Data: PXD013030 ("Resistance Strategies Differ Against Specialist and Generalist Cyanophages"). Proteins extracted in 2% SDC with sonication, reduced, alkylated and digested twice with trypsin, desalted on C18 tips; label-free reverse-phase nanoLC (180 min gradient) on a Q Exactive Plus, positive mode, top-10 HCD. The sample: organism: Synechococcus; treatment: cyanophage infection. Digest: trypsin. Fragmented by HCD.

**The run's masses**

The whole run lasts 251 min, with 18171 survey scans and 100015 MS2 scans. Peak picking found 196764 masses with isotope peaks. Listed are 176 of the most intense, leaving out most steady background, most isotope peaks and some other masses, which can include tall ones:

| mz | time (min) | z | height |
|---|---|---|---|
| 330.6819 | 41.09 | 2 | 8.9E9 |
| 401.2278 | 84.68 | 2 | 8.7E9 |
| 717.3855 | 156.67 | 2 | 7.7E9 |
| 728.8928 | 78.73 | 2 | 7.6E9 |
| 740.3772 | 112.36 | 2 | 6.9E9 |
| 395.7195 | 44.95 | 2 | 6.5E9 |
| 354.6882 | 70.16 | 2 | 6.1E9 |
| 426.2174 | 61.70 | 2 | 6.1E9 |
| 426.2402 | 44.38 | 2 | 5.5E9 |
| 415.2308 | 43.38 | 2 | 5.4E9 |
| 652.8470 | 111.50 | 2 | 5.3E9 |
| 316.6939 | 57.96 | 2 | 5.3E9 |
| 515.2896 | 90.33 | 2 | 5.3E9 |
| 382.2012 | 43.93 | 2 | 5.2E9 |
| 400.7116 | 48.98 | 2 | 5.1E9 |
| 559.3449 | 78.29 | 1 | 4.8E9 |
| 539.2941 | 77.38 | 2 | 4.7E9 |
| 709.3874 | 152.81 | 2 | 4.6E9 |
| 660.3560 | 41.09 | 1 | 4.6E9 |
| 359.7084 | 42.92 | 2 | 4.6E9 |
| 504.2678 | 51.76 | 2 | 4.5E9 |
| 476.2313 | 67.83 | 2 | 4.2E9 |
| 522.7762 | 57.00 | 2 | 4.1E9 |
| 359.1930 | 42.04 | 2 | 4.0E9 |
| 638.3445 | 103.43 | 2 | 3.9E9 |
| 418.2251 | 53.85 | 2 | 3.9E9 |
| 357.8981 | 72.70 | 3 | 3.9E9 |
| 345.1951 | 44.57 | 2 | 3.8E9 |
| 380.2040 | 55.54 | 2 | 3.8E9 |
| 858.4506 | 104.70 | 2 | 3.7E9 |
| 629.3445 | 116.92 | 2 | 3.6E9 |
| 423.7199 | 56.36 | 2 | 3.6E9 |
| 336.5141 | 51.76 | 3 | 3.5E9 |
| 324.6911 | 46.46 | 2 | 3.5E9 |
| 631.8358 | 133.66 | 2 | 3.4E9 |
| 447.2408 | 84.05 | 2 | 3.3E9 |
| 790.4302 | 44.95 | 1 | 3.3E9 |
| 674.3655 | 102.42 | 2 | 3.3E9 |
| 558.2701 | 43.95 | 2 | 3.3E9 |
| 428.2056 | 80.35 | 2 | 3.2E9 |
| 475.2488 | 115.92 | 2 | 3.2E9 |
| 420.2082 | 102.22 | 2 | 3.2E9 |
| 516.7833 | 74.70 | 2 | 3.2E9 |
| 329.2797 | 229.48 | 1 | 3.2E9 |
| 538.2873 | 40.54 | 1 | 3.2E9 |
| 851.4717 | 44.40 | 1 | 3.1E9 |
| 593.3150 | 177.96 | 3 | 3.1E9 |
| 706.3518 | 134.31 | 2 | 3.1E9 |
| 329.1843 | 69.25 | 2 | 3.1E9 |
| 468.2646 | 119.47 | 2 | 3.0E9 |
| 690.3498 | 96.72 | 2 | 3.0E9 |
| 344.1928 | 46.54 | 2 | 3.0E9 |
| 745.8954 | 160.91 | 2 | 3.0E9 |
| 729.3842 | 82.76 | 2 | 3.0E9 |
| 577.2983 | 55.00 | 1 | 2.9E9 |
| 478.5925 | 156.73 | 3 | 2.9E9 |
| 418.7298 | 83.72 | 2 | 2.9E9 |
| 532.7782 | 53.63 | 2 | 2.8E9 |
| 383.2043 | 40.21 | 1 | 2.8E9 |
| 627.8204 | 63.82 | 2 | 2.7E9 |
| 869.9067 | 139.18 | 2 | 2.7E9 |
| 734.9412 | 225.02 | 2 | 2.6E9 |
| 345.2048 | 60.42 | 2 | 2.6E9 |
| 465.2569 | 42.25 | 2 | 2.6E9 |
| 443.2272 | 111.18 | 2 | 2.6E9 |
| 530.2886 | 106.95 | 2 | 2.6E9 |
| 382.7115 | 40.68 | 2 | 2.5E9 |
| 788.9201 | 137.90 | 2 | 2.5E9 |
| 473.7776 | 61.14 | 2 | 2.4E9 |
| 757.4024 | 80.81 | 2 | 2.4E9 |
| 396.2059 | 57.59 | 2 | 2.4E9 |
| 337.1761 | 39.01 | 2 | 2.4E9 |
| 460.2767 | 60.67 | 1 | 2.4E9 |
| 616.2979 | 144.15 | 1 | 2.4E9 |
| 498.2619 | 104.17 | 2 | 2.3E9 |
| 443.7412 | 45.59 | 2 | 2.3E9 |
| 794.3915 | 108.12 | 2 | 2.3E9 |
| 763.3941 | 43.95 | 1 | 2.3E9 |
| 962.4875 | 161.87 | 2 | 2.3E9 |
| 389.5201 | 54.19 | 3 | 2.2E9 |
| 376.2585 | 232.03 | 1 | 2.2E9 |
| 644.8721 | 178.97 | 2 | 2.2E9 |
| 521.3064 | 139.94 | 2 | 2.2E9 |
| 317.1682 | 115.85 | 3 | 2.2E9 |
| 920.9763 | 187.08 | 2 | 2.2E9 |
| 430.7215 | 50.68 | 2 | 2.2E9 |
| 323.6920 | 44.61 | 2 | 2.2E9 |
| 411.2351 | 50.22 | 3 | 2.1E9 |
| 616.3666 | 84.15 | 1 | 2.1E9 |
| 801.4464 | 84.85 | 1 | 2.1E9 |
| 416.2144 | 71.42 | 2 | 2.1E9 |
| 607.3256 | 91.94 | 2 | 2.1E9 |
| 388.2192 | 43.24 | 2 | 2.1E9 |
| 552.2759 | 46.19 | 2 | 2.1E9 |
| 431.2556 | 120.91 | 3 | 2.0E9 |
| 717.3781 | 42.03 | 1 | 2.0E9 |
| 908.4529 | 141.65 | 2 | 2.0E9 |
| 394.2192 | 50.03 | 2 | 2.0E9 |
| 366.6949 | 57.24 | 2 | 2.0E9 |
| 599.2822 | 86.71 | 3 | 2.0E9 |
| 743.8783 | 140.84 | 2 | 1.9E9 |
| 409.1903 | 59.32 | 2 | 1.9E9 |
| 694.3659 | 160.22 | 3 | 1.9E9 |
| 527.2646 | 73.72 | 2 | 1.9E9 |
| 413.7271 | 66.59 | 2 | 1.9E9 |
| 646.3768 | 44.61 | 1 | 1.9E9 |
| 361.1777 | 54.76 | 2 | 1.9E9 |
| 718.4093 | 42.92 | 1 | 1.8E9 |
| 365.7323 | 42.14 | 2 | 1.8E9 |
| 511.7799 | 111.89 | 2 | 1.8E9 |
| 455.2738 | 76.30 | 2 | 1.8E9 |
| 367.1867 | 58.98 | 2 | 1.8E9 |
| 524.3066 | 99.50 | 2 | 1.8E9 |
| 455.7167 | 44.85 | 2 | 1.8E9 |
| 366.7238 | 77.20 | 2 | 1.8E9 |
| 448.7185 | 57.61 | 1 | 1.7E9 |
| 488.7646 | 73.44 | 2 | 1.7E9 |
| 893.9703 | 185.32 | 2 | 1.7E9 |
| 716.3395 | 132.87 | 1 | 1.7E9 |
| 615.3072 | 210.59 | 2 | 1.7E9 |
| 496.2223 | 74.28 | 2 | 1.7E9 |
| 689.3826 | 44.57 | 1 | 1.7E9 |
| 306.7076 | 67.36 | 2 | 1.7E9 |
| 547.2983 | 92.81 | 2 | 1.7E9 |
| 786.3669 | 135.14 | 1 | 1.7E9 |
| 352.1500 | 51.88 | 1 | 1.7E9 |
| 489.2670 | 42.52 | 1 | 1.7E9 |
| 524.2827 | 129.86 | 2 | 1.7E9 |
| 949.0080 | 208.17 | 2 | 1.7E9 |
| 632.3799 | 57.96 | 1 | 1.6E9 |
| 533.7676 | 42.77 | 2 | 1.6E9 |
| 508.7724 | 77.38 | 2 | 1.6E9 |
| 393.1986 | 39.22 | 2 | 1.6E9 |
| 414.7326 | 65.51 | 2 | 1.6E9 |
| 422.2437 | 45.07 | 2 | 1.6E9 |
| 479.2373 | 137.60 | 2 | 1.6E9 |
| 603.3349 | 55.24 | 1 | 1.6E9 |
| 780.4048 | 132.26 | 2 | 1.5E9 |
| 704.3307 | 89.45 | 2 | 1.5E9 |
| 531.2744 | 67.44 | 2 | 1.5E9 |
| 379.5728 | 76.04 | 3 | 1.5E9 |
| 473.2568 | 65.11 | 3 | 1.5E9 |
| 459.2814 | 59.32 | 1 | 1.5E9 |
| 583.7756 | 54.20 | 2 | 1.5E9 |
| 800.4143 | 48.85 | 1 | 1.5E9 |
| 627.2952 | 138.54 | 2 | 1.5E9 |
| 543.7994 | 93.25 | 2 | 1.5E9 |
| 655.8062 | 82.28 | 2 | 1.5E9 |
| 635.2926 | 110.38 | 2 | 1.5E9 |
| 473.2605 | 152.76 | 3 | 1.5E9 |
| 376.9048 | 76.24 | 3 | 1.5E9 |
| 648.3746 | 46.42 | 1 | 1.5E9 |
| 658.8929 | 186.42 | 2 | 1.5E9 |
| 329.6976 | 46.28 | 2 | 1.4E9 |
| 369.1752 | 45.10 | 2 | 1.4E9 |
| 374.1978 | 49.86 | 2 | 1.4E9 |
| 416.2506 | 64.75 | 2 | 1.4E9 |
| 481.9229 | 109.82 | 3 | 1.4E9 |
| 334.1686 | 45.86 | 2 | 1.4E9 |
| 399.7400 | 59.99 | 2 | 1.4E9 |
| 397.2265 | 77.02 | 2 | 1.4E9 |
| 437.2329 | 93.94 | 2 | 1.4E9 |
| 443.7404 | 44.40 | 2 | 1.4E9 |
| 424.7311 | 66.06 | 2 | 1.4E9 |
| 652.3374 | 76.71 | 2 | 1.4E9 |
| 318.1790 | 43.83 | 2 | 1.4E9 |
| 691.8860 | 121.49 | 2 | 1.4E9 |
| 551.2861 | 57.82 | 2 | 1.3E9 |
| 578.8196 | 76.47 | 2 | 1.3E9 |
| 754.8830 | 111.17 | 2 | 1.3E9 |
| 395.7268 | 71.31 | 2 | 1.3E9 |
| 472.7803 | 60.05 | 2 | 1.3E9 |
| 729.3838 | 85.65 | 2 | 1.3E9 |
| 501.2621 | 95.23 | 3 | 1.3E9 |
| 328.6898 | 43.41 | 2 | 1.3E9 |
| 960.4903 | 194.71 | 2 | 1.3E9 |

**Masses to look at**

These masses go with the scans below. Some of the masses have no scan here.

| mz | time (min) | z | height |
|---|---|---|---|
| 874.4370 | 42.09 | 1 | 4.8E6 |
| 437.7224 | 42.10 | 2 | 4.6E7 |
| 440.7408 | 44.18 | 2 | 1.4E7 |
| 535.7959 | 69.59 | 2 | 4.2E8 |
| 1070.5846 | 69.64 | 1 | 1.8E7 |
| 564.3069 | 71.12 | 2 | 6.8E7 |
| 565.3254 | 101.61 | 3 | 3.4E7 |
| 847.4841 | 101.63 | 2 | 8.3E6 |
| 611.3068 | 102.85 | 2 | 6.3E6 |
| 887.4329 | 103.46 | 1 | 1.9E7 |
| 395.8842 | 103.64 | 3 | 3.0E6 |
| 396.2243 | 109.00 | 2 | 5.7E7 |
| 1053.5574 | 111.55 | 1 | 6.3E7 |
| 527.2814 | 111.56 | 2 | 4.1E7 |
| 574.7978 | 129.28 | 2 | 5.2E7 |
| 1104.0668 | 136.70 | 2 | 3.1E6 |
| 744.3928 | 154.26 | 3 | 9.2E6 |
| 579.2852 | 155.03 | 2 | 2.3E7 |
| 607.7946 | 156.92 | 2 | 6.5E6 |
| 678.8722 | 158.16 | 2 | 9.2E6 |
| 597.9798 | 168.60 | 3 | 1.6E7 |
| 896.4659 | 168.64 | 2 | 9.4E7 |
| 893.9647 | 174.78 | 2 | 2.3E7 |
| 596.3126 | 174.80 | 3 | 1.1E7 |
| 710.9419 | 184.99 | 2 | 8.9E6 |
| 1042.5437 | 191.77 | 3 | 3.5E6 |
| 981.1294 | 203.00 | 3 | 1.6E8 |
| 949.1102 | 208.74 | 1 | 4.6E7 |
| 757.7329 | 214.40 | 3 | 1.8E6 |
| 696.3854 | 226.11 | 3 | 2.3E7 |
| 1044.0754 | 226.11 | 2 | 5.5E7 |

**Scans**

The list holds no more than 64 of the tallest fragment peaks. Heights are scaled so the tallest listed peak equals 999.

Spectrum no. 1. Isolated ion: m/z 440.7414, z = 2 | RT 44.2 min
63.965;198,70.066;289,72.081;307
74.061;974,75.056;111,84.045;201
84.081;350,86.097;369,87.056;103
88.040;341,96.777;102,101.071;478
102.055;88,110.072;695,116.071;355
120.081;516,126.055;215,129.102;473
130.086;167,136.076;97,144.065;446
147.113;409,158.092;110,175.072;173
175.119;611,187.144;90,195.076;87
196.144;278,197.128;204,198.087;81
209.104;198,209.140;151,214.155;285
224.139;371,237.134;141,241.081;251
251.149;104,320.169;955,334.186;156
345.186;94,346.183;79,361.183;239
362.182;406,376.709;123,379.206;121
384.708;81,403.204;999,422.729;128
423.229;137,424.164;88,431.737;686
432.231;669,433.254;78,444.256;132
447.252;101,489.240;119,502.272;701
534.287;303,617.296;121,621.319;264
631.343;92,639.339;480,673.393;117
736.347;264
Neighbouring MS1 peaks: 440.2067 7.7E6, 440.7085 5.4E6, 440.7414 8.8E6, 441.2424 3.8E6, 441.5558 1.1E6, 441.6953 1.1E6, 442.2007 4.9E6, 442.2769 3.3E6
Ion assignments: 403.204 y4, 320.169 y6++, 502.272 y5, 110.072 immonium H, 431.737 p-H2O++, 432.231 p-NH3++, 175.119 y1, 101.071 a1, 362.182 b3-NH3, 224.139 b2-H2O, 86.097 immonium L/I, 72.081 immonium V, 214.155 a2, 84.045 immonium Q-NH3, 209.140 internal HV-CO, 237.134 internal HV, 376.709 y7++, 379.206 b3, 158.092 y1-NH3, 251.149 internal LH, 87.056 immonium N, 346.183 y3
Candidate peptides:
1. QLHVGGNR (confidence 99%)

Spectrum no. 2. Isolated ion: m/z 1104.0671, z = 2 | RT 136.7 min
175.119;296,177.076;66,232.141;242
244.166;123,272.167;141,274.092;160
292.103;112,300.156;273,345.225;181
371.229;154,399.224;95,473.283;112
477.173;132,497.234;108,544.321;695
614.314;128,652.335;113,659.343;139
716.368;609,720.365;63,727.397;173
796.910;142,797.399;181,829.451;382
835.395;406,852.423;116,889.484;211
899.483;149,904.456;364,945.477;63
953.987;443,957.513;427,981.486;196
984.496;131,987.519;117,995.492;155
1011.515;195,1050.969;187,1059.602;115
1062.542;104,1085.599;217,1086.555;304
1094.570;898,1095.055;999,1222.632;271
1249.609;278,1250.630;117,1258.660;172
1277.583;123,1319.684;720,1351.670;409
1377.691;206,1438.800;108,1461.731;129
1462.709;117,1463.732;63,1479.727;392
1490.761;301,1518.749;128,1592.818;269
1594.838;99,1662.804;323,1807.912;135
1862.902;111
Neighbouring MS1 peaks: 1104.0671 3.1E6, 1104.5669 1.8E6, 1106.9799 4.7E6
Ion assignments: 1095.055 p-NH3++, 1094.570 y10, 544.321 y5, 716.368 y7, 953.987 y17++, 957.513 y9, 1351.670 y12, 1479.727 y13, 829.451 y8, 904.456 y16++, 1662.804 b15, 1490.761 b13, 175.119 y1, 1249.609 b11, 300.156 b3, 1222.632 y11, 1592.818 y14, 232.141 y2, 1377.691 b12, 1011.515 y18++, 345.225 y3, 727.397 b7, 371.229 a4, 796.910 y14++, 659.343 y6, 1807.912 y16, 984.496 b9, 1461.731 y13-H2O, 614.314 b6, 1462.709 y13-NH3, 852.423 y15-NH3++, 473.283 y4, 399.224 b4, 945.477 y17-NH3++
Candidate peptides:
1. ALDVSQLQEQHQLGDAQLGR as its M+1 isotope (confidence 99%)

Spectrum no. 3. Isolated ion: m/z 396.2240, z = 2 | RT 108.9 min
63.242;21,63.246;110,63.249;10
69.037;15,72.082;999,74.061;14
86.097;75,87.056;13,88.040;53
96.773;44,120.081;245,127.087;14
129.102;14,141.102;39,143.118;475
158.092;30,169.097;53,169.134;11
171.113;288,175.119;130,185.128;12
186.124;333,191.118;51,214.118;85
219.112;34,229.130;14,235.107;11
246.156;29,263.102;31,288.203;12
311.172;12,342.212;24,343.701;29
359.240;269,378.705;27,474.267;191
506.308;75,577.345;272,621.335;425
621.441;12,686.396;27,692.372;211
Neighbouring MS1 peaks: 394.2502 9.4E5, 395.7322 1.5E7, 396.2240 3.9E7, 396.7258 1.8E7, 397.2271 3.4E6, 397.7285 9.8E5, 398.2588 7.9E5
Ion assignments: 72.082 immonium V, 143.118 a2, 621.335 y5, 171.113 b2, 359.240 y3, 120.081 immonium F, 692.372 y6, 474.267 y4, 175.119 y1, 86.097 immonium L/I, 88.040 immonium D, 191.118 internal AF-CO, 219.112 internal AF, 263.102 internal FD, 158.092 y1-NH3, 246.156 y2, 342.212 y3-NH3, 229.130 y2-NH3, 185.128 internal LA, 311.172 y5++, 235.107 internal FD-CO
Candidate peptides:
1. VAFDLAR (confidence 99%)

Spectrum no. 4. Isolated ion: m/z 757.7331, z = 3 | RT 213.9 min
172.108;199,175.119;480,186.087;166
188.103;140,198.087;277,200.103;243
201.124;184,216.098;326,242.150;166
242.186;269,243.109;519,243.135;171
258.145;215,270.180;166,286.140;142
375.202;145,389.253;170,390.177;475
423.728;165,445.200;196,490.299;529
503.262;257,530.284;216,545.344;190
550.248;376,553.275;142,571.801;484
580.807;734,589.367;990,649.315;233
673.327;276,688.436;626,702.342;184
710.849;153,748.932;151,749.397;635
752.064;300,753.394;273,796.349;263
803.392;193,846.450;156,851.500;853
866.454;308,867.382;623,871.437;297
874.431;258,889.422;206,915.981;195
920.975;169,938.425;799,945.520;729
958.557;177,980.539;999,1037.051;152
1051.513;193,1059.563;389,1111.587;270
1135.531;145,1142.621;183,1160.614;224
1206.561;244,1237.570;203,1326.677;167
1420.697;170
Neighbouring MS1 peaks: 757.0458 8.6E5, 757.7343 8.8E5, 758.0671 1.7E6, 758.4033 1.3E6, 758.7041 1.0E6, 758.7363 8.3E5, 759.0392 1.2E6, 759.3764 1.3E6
Ion assignments: 980.539 y8, 589.367 y5, 851.500 y7, 580.807 b10++, 945.520 b8, 749.397 b6, 688.436 y6, 490.299 y4, 571.801 b10-H2O++, 175.119 y1, 1059.563 b9, 216.098 internal NT, 752.064 p-NH3+++, 198.087 internal NT-H2O, 753.394 y13-NH3++, 1111.587 y9, 242.186 a2, 1160.614 b10, 530.284 b9++, 702.342 b12-NH3++, 201.124 internal VT, 389.253 y3, 1420.697 b12, 1326.677 y11, 270.180 b2, 423.728 b7++, 846.450 b7, 710.849 b12++, 375.202 b6++, 188.103 internal NT-CO
Candidate peptides:
1. (+57.02)-VLLHNDPVNTMEYVVTTLR (confidence 25%)
2. VLLH(+57.02)NDPVNTMEYVVTTLR (confidence 20%)
3. VLLHND(+57.02)PVNTMEYVVTTLR (confidence 5%)
The doubt is over which residue is modified.

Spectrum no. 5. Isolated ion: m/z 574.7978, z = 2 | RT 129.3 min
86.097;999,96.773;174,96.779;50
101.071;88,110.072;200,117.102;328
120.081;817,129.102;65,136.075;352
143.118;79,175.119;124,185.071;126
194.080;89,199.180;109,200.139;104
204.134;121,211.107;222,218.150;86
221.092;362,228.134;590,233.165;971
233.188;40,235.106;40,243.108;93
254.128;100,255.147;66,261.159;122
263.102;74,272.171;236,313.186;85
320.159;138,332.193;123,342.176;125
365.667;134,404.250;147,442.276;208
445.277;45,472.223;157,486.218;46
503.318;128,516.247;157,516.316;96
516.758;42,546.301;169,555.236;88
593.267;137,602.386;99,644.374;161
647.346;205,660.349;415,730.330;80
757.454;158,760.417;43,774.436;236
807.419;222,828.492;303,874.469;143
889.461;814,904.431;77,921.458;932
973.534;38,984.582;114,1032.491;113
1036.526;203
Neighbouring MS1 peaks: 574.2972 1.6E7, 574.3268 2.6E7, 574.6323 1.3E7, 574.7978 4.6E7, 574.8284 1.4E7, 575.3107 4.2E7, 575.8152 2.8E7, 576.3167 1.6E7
Ion assignments: 86.097 immonium L/I, 921.458 y8, 120.081 immonium F, 228.134 b2, 660.349 y6, 272.171 y2, 807.419 y7, 211.107 b2-NH3, 442.276 y4, 472.223 b4-NH3, 342.176 b3, 175.119 y1, 1032.491 y9-NH3, 200.139 a2, 243.108 internal QN, 101.071 immonium Q, 904.431 y8-NH3, 255.147 y2-NH3, 235.106 internal FS
Candidate peptides:
1. VQNFSMGLPR (confidence 99%)
Looks chimeric with: LFDGDVVSVAK, charge 2, m/z 575.31; its peaks: 218.150 y2, 261.159 b2, 404.250 y4, 503.318 y5, 602.386 y6, 774.436 y8, 889.461 y9, 1036.526 y10

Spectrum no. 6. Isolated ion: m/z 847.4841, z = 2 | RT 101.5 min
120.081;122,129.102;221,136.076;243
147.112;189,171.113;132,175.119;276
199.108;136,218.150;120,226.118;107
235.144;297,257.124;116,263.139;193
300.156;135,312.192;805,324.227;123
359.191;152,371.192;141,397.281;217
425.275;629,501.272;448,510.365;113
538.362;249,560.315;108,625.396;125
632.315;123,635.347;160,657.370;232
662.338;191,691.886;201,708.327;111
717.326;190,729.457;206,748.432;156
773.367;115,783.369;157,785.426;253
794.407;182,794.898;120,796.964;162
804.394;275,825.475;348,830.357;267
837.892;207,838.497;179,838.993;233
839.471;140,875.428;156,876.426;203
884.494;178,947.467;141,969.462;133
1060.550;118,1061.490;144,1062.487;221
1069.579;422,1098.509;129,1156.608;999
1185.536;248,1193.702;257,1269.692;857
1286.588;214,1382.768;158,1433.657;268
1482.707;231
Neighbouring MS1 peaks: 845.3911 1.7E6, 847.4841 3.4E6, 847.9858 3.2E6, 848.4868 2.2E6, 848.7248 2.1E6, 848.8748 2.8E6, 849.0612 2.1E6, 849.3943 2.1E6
Ion assignments: 1156.608 y10, 1269.692 y11, 312.192 b3, 425.275 b4, 501.272 y4, 1069.579 y9, 1193.702 b11, 785.426 y6, 538.362 b5, 657.370 y5, 129.102 y1-H2O, 397.281 a4, 691.886 y12++, 147.112 y1, 884.494 y7, 796.964 y14++, 635.347 y11++, 1382.768 y12, 748.432 y13++, 199.108 b2, 171.113 a2, 625.396 b6, 324.227 internal PLI, 510.365 a5, 226.118 internal PQ
Candidate peptides:
1. TPLIISGQVQRPQEK (confidence 99%)

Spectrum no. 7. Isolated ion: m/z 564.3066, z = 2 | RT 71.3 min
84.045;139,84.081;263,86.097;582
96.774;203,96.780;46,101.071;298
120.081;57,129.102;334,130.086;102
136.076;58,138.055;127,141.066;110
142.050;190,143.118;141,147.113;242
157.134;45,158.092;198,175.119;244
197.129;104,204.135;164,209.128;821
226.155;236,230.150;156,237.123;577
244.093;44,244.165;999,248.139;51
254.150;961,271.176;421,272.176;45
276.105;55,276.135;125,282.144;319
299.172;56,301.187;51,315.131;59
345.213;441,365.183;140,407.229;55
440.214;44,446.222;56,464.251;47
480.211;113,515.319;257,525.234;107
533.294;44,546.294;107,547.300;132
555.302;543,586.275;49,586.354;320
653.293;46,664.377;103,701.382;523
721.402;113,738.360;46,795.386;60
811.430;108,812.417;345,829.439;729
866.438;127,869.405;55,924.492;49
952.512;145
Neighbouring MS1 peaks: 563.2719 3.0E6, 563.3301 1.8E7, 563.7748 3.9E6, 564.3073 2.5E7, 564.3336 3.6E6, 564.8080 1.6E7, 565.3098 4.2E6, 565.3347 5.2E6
Ion assignments: 244.165 y2, 829.439 y8, 86.097 immonium L/I, 555.302 p-H2O++, 701.382 y7, 345.213 y3, 271.176 a2, 812.417 y8-NH3, 129.102 y1-H2O, 586.354 y6, 282.144 b2-NH3, 101.071 immonium Q, 84.081 immonium K-NH3, 515.319 y5, 147.113 y1, 226.155 y2-H2O, 158.092 a1, 84.045 immonium Q-NH3, 866.438 b8-H2O, 811.430 y8-H2O, 525.234 b4-NH3, 130.086 y1-NH3, 315.131 internal QDA, 299.172 b2, 653.293 b6-NH3, 244.093 internal QD
Candidate peptides:
1. (+57.02)-QIQDAGITPK (confidence 45%)

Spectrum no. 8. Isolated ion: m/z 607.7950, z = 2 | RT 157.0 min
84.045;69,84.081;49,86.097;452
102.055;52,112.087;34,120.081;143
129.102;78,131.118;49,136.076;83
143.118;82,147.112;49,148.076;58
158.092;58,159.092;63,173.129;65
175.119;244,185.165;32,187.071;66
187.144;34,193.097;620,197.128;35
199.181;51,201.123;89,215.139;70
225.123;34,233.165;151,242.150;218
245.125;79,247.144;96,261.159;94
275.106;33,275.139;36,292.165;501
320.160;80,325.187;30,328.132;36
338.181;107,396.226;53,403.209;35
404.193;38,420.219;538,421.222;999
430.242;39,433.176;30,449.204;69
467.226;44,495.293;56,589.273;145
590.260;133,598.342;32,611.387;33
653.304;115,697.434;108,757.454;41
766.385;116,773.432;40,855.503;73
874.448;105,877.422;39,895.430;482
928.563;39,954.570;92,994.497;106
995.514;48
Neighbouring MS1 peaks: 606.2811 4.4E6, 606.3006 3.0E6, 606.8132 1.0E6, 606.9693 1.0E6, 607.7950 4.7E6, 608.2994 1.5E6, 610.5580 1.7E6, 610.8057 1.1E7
Ion assignments: 193.097 a1, 292.165 a2, 895.430 y6, 86.097 immonium L/I, 175.119 y1, 766.385 y5, 653.304 y4, 338.181 y2, 994.497 y7, 136.076 immonium Y, 320.160 b2, 449.204 b3, 84.045 immonium E-H2O, 159.092 immonium W, 158.092 y1-NH3, 102.055 immonium E, 467.226 y3, 112.087 immonium R-NH3
Candidate peptides:
1. (+57.02)-YVELWEYR (confidence 85%)

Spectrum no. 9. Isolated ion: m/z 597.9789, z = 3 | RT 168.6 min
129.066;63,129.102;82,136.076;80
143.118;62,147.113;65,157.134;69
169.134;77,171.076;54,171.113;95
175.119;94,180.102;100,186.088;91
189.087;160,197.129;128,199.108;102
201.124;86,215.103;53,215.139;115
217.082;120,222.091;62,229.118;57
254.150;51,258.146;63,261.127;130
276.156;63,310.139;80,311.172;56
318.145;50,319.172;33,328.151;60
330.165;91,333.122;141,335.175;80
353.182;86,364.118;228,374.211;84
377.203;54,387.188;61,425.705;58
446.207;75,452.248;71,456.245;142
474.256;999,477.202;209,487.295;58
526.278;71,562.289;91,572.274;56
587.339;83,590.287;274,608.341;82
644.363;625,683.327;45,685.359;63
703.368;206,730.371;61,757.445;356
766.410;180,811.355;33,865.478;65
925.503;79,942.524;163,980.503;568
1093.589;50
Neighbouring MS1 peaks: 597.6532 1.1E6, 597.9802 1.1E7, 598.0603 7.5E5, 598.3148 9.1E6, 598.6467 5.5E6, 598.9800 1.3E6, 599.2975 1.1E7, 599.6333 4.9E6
Ion assignments: 474.256 y4, 644.363 y6, 757.445 y7, 590.287 b5, 364.118 b3, 477.202 b4, 703.368 b6, 942.524 y9, 189.087 a2, 456.245 y4-H2O, 333.122 internal M(+15.99)GQ, 261.127 internal M(+15.99)L, 217.082 b2, 199.108 internal PT, 180.102 y3-H2O++, 171.113 internal LG, 186.088 internal GQ, 562.289 a5, 374.211 internal M(+15.99)LL, 587.339 y5, 129.102 y1-H2O, 310.139 internal PTE-H2O, 925.503 y9-NH3, 446.207 internal LM(+15.99)GQ, 147.113 y1, 276.156 y2, 258.146 y2-H2O, 685.359 b6-H2O, 143.118 internal LG-CO, 328.151 internal PTE, 487.295 internal M(+15.99)LLL, 229.118 y4-NH3++, 572.274 b5-H2O, 377.203 y3
Candidate peptides:
1. SEM(+15.99)LLLM(+15.99)GQLGIPTEK (confidence 99%)

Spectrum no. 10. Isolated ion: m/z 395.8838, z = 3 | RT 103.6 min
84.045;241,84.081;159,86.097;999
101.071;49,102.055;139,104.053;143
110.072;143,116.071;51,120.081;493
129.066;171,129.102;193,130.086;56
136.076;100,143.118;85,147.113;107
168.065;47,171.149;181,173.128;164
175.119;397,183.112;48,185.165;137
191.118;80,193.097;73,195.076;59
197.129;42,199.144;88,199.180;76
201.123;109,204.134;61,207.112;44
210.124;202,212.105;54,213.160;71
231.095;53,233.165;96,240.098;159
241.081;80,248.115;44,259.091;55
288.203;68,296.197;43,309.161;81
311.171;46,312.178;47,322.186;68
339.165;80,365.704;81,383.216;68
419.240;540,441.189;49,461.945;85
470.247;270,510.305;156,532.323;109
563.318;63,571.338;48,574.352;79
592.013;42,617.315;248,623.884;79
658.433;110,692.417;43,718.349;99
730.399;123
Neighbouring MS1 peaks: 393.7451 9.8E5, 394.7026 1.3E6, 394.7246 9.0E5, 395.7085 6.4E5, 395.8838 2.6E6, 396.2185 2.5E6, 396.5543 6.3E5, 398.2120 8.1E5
Ion assignments: 86.097 immonium L/I, 120.081 immonium F, 175.119 y1, 470.247 y4, 617.315 y5, 84.045 immonium E-H2O, 171.149 internal VV-CO, 240.098 b2-H2O, 110.072 immonium H, 102.055 a1, 185.165 internal VL-CO, 730.399 y6, 199.144 internal VV, 309.161 y5++, 365.704 y6++, 241.081 b2-NH3, 339.165 b3-H2O, 213.160 internal VL, 383.216 y3, 101.071 immonium Q, 312.178 y2
Candidate peptides:
1. EQVVLFSAHR (confidence 99%)

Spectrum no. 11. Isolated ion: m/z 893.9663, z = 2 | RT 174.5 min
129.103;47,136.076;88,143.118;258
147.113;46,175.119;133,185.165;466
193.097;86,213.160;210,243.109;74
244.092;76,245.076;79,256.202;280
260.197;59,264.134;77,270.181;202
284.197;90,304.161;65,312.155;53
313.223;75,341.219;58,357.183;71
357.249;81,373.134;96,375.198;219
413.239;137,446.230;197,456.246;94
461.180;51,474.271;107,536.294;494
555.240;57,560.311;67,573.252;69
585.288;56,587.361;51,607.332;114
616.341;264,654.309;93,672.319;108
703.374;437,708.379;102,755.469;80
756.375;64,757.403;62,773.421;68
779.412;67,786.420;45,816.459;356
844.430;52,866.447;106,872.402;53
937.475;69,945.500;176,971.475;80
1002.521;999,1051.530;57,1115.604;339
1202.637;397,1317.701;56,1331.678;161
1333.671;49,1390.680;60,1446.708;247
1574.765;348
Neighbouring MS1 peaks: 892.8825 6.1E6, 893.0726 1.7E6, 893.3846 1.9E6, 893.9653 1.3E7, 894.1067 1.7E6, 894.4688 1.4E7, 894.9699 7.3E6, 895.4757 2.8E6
Ion assignments: 1002.521 y10, 185.165 a2, 703.374 y7, 1202.637 y12, 816.459 y8, 1574.765 y16, 1115.604 y11, 616.341 y6, 1446.708 y14, 375.198 y3, 213.160 b2, 270.181 b3, 945.500 y9, 1331.678 y13, 413.239 internal LGEL, 175.119 y1, 672.319 b7, 373.134 internal GADE, 456.246 b5, 654.309 b7-H2O, 971.475 b10, 245.076 internal DE, 244.092 internal GAD, 313.223 a4, 304.161 y2, 341.219 b4, 585.288 b6, 844.430 y17++
Candidate peptides:
1. VIGADESLGELSGLAAER (confidence 99%)

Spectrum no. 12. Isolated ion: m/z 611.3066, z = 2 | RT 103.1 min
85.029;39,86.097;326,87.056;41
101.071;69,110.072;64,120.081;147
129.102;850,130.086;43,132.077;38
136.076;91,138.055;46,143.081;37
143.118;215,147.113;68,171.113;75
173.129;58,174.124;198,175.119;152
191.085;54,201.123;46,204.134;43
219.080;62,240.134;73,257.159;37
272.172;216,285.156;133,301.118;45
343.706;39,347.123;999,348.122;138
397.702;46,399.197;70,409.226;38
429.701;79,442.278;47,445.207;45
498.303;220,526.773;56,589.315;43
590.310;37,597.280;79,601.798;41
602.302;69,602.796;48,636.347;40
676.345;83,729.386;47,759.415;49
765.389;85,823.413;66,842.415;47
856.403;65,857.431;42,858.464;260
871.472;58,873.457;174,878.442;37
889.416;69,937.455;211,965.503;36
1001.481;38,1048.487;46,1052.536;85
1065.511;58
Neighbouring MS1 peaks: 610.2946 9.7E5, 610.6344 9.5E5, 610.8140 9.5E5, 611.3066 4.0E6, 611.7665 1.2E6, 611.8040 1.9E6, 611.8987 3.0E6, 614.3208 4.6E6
Compared with scan 5, this peptide measures about 73.02 Da heavier. The peaks in common include that scan's y1, y2 and y4.
Ion assignments: 129.102 a1, 86.097 immonium L/I, 272.172 y2, 937.455 y8, 873.457 y8-CH4SO, 175.119 y1, 120.081 immonium F, 285.156 b2, 676.345 y6, 399.197 b3, 602.302 p-H2O++, 101.071 immonium Q, 823.413 y7, 1065.511 y9, 759.415 y7-CH4SO, 602.796 p-NH3++, 442.278 y4, 1048.487 y9-NH3, 589.315 y5, 87.056 immonium N, 257.159 a2
Candidate peptides:
1. (+57.02)-VQNFSM(+15.99)GLPR (confidence 90%)

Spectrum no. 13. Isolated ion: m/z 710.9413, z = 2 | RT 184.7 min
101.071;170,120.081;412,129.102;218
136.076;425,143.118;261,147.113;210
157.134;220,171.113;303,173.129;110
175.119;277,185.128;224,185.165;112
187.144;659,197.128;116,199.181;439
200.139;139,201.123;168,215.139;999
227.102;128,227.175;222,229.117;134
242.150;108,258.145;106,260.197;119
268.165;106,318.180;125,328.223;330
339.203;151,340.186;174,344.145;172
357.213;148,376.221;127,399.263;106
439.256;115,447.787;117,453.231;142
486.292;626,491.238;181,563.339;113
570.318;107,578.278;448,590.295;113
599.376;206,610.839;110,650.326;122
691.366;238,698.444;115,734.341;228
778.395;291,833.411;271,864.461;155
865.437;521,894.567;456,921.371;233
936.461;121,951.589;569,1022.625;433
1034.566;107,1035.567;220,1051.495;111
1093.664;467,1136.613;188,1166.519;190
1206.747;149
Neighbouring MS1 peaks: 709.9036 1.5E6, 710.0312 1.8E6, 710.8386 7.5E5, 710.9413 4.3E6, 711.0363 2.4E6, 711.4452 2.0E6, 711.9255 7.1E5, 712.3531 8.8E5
Ion assignments: 215.139 b2, 187.144 a2, 486.292 y4, 951.589 y9, 1093.664 y11, 894.567 y8, 1022.625 y10, 328.223 b3, 129.102 y1-H2O, 147.113 y1, 599.376 y5, 340.186 internal LPE, 1206.747 y12, 260.197 y2, 447.787 y8++, 197.128 b2-H2O, 698.444 y6, 439.256 internal VLPE, 399.263 b4
Candidate peptides:
1. TLIAAGPVVLPELK (confidence 99%)

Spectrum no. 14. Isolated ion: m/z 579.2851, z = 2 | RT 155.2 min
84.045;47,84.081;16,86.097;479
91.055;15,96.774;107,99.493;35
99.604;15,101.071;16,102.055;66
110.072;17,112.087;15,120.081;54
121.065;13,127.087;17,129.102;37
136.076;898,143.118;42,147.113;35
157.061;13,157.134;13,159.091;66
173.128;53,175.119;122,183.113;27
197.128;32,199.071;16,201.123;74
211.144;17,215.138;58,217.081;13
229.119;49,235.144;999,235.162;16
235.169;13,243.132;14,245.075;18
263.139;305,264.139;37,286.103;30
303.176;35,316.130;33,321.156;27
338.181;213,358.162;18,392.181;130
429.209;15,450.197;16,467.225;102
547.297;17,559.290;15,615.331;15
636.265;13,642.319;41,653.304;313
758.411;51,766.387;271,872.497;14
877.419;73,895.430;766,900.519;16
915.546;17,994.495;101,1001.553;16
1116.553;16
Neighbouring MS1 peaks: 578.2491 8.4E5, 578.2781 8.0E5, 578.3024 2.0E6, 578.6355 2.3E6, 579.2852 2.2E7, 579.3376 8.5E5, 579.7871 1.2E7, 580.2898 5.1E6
Relative to scan 8, this peptide measures about 57.02 Da lighter. Shared peaks include scan 8's y1, y2, y3, y4, y5, y6 and y7. Shifted by that mass: that scan's b2 to 263.139, b3 to 392.181.
Ion assignments: 235.144 a2, 136.076 immonium Y, 895.430 y6, 86.097 immonium L/I, 653.304 y4, 263.139 b2, 766.387 y5, 338.181 y2, 392.181 b3, 175.119 y1, 467.225 y3, 994.495 y7, 201.123 internal VE-CO, 877.419 y6-H2O, 102.055 immonium E, 159.091 immonium W, 215.138 internal EL-CO, 229.119 internal VE, 84.045 immonium E-H2O, 316.130 internal WE, 321.156 y2-NH3, 450.197 y3-NH3, 112.087 immonium R-NH3, 243.132 internal EL
Candidate peptides:
1. YVELWEYR (confidence 99%)

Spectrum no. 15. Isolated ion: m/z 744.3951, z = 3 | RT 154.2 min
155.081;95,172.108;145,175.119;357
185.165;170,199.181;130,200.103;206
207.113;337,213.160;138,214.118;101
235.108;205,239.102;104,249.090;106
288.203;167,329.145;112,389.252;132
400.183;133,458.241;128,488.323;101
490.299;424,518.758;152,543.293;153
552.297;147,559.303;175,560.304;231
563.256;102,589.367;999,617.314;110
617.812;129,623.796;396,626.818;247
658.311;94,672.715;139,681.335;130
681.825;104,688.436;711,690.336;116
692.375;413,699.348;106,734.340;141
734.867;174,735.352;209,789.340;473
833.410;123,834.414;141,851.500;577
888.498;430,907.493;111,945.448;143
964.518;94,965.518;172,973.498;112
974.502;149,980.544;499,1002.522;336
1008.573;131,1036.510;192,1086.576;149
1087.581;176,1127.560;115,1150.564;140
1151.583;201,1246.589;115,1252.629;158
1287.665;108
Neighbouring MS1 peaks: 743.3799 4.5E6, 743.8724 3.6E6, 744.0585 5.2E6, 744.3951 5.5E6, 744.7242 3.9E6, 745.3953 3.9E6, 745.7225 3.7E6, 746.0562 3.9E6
Ion assignments: 589.367 y5, 688.436 y6, 851.500 y7, 980.544 y8, 888.498 b8, 490.299 y4, 692.375 b6, 175.119 y1, 185.165 a2, 288.203 y2, 543.293 b10-H2O++, 552.297 b10++, 213.160 b2, 389.252 y3, 681.335 b12-H2O++, 690.336 b12++, 249.090 internal TM(+15.99), 681.825 b12-NH3++, 214.118 internal VN
Candidate peptides:
1. VLLHNDPVNTM(+15.99)EYVVTTLR as its M+1 isotope (confidence 99%)

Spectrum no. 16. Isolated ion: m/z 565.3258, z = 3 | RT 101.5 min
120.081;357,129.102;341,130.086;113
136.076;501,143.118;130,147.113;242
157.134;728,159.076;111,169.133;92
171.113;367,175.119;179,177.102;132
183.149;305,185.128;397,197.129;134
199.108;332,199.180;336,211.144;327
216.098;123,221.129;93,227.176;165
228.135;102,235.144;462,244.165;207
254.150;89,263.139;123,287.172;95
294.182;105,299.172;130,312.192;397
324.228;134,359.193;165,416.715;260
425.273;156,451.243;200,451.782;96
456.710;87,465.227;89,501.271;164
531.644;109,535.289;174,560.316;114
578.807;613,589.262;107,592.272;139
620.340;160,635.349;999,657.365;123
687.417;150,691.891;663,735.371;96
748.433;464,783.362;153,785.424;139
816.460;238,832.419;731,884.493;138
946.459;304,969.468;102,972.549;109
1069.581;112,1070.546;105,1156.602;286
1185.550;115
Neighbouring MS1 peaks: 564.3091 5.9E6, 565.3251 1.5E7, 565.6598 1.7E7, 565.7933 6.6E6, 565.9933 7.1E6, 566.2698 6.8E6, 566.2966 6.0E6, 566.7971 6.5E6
The same neutral mass as scan 6, in a different charge state and at about the same time. Shared peaks include that scan's y5, y6, y7, y9, y10, y11++, y12++ and y13++.
Ion assignments: 635.349 y11++, 691.891 y12++, 578.807 y10++, 748.433 y13++, 312.192 b3, 171.113 a2, 129.102 y1-H2O, 199.108 b2, 1156.602 y10, 147.113 y1, 535.289 y9++, 501.271 y4, 425.273 b4, 785.424 y6, 884.493 y7, 324.228 internal PLI, 657.365 y5, 130.086 y1-NH3, 1069.581 y9, 531.644 y14+++, 294.182 b3-H2O
Candidate peptides:
1. TPLIISGQVQRPQEK (confidence 99%)

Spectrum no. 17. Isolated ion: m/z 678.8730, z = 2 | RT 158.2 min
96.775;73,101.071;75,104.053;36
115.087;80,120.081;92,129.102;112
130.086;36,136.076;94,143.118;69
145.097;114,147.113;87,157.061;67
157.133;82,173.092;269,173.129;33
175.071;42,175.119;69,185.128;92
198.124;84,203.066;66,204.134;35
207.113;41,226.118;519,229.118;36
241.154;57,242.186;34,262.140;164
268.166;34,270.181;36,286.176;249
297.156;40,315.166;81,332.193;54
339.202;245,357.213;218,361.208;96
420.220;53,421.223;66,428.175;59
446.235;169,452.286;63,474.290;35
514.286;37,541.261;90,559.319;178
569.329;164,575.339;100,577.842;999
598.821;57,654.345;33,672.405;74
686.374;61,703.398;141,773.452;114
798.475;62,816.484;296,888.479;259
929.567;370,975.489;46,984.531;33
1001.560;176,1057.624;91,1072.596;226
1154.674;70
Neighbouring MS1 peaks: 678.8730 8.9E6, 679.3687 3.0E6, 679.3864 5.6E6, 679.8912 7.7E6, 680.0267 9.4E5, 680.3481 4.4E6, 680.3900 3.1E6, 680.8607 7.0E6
Ion assignments: 577.842 y10++, 929.567 y8, 816.484 y7, 339.202 internal PQL, 569.329 y10-NH3++, 262.140 y2, 703.398 y6, 129.102 y1-H2O, 575.339 y5, 361.208 y3, 1057.624 y9, 541.261 b5, 147.113 y1, 101.071 immonium Q, 1154.674 y10, 203.066 b2, 452.286 internal PQLL, 798.475 y7-H2O, 686.374 y6-NH3, 428.175 b4, 175.071 a2, 130.086 y1-NH3, 474.290 y4, 654.345 b6
Candidate peptides:
1. SDPQLLQTLVDK (confidence 99%)

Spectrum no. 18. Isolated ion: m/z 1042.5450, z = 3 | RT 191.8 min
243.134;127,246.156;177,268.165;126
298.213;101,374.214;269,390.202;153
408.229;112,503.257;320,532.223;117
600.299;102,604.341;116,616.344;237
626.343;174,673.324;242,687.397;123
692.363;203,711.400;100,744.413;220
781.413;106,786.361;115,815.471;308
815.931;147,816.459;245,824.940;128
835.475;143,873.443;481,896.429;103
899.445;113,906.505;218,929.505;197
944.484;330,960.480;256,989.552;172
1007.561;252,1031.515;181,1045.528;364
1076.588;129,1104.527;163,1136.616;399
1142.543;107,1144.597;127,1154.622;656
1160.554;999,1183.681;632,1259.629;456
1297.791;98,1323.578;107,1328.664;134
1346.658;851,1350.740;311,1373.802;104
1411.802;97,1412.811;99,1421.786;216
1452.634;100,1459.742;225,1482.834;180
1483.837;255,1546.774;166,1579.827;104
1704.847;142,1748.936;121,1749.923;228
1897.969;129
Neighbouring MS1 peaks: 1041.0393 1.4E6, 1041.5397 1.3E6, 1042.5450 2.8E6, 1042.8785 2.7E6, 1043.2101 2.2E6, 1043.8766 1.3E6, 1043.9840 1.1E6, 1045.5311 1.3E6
Ion assignments: 1160.554 y10, 1346.658 y12, 1154.622 b11, 873.443 y7, 1259.629 y11, 1136.616 b11-H2O, 1045.528 y9, 944.484 y8, 503.257 y4, 1350.740 b13, 374.214 y3, 1007.561 b10, 616.344 y5, 1459.742 y13, 906.505 b9, 1421.786 b14, 246.156 y2, 626.343 b12++, 989.552 b10-H2O, 1546.774 y14, 835.475 b8, 1704.847 y16, 1328.664 y12-H2O, 824.940 b17-H2O++, 243.134 internal IE, 268.165 internal PVA, 1142.543 y10-H2O, 781.413 b16-H2O++, 711.400 b14++
Candidate peptides:
1. LIEAGHTIATFPVAGTSLSVDTAEQLEQAR (confidence 98%)

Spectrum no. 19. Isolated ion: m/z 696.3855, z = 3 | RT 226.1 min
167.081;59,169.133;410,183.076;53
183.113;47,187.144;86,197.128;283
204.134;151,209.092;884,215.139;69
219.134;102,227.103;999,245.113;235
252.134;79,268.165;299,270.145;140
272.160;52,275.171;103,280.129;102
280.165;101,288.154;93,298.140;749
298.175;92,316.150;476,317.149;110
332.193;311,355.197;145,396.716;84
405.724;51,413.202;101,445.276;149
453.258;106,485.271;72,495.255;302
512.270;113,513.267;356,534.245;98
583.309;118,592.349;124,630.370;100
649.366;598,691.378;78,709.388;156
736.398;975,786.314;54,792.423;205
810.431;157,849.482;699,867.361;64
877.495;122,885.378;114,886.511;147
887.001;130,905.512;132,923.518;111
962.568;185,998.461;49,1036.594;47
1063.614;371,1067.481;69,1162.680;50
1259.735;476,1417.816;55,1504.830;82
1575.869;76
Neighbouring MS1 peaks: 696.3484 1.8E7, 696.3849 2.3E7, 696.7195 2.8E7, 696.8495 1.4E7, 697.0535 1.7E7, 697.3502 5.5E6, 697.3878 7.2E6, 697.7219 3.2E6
Ion assignments: 227.103 b2-H2O, 736.398 y8, 298.140 b3-H2O, 849.482 y9, 649.366 y7, 316.150 b3, 1259.735 y13, 169.133 internal PV-CO, 1063.614 y11, 513.267 internal PVASGT, 332.193 y4, 268.165 internal APV, 197.128 internal PV, 245.113 b2, 962.568 y10, 204.134 y2, 445.276 y5, 355.197 internal PVAS, 270.145 internal TAP, 592.349 y6, 877.495 y19-H2O++, 583.309 b6, 512.270 b5, 275.171 y3, 280.165 internal TPV-H2O, 413.202 b4, 630.370 y13++, 288.154 a3, 298.175 internal TPV, 187.144 internal TI-CO, 1504.830 y16, 252.134 internal TAP-H2O, 1575.869 y17, 215.139 internal TI, 1417.816 y15, 1162.680 y12
Candidate peptides:
1. (+42.01)-TTAPVASGTPVTILSGFLGAGK (confidence 99%)

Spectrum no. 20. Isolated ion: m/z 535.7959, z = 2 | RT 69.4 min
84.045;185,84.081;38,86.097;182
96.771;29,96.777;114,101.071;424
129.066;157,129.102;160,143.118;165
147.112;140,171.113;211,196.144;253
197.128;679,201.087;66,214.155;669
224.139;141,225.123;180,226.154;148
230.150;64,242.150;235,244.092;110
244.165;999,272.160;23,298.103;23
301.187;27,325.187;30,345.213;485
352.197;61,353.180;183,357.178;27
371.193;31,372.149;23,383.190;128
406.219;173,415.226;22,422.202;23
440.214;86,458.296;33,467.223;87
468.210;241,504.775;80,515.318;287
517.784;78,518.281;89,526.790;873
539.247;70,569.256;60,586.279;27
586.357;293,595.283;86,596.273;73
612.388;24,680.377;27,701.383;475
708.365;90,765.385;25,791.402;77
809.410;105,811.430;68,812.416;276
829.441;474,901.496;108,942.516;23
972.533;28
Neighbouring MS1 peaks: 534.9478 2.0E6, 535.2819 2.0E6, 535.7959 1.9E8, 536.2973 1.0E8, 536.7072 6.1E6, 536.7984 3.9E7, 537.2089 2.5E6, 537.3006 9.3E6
Ion assignments: 244.165 y2, 526.790 p-H2O++, 214.155 a2, 345.213 y3, 701.383 y7, 829.441 y8, 101.071 a1, 586.357 y6, 515.318 y5, 812.416 y8-NH3, 468.210 b4-NH3, 242.150 b2, 171.113 internal GI, 84.045 immonium Q-NH3, 353.180 b3-NH3, 86.097 immonium L/I, 225.123 b2-NH3, 406.219 y8-H2O++, 143.118 internal GI-CO, 129.102 y1-H2O, 129.066 internal AG, 226.154 y2-H2O, 224.139 b2-H2O, 147.112 y1, 244.092 internal QD, 809.410 b8-H2O, 708.365 b7-H2O, 467.223 b4-H2O, 595.283 b6-H2O, 596.273 b6-NH3, 539.247 b5-NH3, 811.430 y8-H2O, 352.197 b3-H2O, 84.081 immonium K-NH3, 458.296 y4, 357.178 internal IQD, 272.160 internal GIT, 372.149 internal QDAG, 942.516 y9, 415.226 y8++
Candidate peptides:
1. QIQDAGITPK (confidence 99%)

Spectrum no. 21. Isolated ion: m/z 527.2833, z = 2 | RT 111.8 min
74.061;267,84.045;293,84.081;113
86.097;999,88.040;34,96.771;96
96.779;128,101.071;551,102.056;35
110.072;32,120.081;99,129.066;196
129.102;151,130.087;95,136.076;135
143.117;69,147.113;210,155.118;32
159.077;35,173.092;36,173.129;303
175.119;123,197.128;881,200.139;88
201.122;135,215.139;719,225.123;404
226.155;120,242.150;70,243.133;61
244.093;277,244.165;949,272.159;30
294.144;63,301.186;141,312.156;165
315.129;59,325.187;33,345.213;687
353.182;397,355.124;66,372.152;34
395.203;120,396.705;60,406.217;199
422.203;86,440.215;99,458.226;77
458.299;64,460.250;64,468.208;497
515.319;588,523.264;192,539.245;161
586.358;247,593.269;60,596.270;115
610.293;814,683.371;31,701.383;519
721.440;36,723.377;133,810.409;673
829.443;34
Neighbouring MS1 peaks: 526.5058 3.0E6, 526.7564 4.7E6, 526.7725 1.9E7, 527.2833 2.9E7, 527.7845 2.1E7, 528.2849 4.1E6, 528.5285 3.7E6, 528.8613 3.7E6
Against scan 20, this peptide measures about 17.03 Da lighter. Shared peaks include scan 20's y1, y2, y3, y4, y5, y6, y7 and y8. Shifted by that mass: that scan's b2 to 225.123.
Ion assignments: 86.097 immonium L/I, 244.165 y2, 197.128 a2, 215.139 internal IT, 345.213 y3, 515.319 y5, 101.071 immonium Q, 701.383 y7, 468.208 b4, 225.123 b2, 353.182 b3, 84.045 a1, 244.093 internal QD, 74.061 immonium T, 586.358 y6, 147.113 y1, 406.217 y8-H2O++, 129.066 internal AG, 539.245 b5, 129.102 y1-H2O, 226.155 y2-H2O, 596.270 b6, 84.081 immonium K-NH3, 440.215 a4, 130.087 y1-NH3, 242.150 internal IQ, 458.299 y4, 315.129 internal QDA, 372.152 internal QDAG, 88.040 immonium D, 829.443 y8, 325.187 a3, 683.371 y7-H2O, 272.159 internal GIT
Candidate peptides:
1. (-17.03)-QIQDAGITPK (confidence 99%)

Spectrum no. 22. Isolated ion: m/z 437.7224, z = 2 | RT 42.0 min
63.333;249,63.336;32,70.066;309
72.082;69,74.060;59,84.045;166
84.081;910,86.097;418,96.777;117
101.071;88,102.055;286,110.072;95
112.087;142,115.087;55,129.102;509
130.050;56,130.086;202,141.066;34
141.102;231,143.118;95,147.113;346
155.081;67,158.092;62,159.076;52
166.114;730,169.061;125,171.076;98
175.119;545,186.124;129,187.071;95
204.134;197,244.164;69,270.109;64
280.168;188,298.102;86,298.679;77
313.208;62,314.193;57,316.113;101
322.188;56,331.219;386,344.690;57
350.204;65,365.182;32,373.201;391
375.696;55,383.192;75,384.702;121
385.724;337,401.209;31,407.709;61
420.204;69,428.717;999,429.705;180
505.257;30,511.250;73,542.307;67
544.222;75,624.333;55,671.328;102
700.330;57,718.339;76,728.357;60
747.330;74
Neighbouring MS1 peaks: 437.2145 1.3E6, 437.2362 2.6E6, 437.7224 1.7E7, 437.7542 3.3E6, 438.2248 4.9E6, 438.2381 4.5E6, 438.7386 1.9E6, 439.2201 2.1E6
Ion assignments: 428.717 p-H2O++, 175.119 y1, 86.097 immonium L/I, 373.201 y6++, 331.219 y2, 102.055 a1, 280.168 y4++, 84.045 immonium E-H2O, 112.087 immonium R-NH3, 169.061 b2-H2O, 316.113 b3, 187.071 b2, 298.102 b3-H2O, 544.222 b5, 542.307 y4-NH3, 158.092 y1-NH3, 313.208 y2-H2O, 700.330 b6, 314.193 y2-NH3, 344.690 y5++, 159.076 a2
Candidate peptides:
1. EGEIDRR (confidence 95%)

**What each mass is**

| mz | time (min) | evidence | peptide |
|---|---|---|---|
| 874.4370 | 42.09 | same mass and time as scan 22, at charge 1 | EGEIDRR |
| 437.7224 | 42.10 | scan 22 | EGEIDRR |
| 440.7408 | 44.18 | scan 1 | QLHVGGNR |
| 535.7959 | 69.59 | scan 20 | QIQDAGITPK |
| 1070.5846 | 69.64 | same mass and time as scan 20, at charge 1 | QIQDAGITPK |
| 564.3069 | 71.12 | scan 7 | (+57.02)-QIQDAGITPK (only a guess) |
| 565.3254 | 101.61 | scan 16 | TPLIISGQVQRPQEK |
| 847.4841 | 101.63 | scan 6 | TPLIISGQVQRPQEK |
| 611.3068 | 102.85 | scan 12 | (+57.02)-VQNFSM(+15.99)GLPR |
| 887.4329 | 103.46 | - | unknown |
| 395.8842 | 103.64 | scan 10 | EQVVLFSAHR |
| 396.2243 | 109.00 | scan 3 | VAFDLAR |
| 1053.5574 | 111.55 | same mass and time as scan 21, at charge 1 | (-17.03)-QIQDAGITPK |
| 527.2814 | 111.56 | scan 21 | (-17.03)-QIQDAGITPK |
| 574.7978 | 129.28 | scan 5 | VQNFSMGLPR |
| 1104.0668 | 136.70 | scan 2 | ALDVSQLQEQHQLGDAQLGR as its M+1 isotope |
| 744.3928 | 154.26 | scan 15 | VLLHNDPVNTM(+15.99)EYVVTTLR as its M+1 isotope |
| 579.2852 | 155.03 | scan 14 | YVELWEYR |
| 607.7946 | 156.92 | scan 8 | (+57.02)-YVELWEYR |
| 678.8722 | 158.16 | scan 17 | SDPQLLQTLVDK |
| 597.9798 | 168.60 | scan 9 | SEM(+15.99)LLLM(+15.99)GQLGIPTEK |
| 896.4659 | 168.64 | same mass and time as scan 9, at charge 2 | SEM(+15.99)LLLM(+15.99)GQLGIPTEK |
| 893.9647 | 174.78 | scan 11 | VIGADESLGELSGLAAER |
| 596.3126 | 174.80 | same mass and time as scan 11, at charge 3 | VIGADESLGELSGLAAER |
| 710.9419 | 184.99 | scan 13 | TLIAAGPVVLPELK |
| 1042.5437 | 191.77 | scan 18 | LIEAGHTIATFPVAGTSLSVDTAEQLEQAR |
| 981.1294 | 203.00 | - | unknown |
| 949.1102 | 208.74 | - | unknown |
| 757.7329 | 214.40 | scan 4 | (+57.02)-VLLHNDPVNTMEYVVTTLR (only a guess) |
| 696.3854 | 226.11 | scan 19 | (+42.01)-TTAPVASGTPVTILSGFLGAGK |
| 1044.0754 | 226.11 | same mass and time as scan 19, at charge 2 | (+42.01)-TTAPVASGTPVTILSGFLGAGK |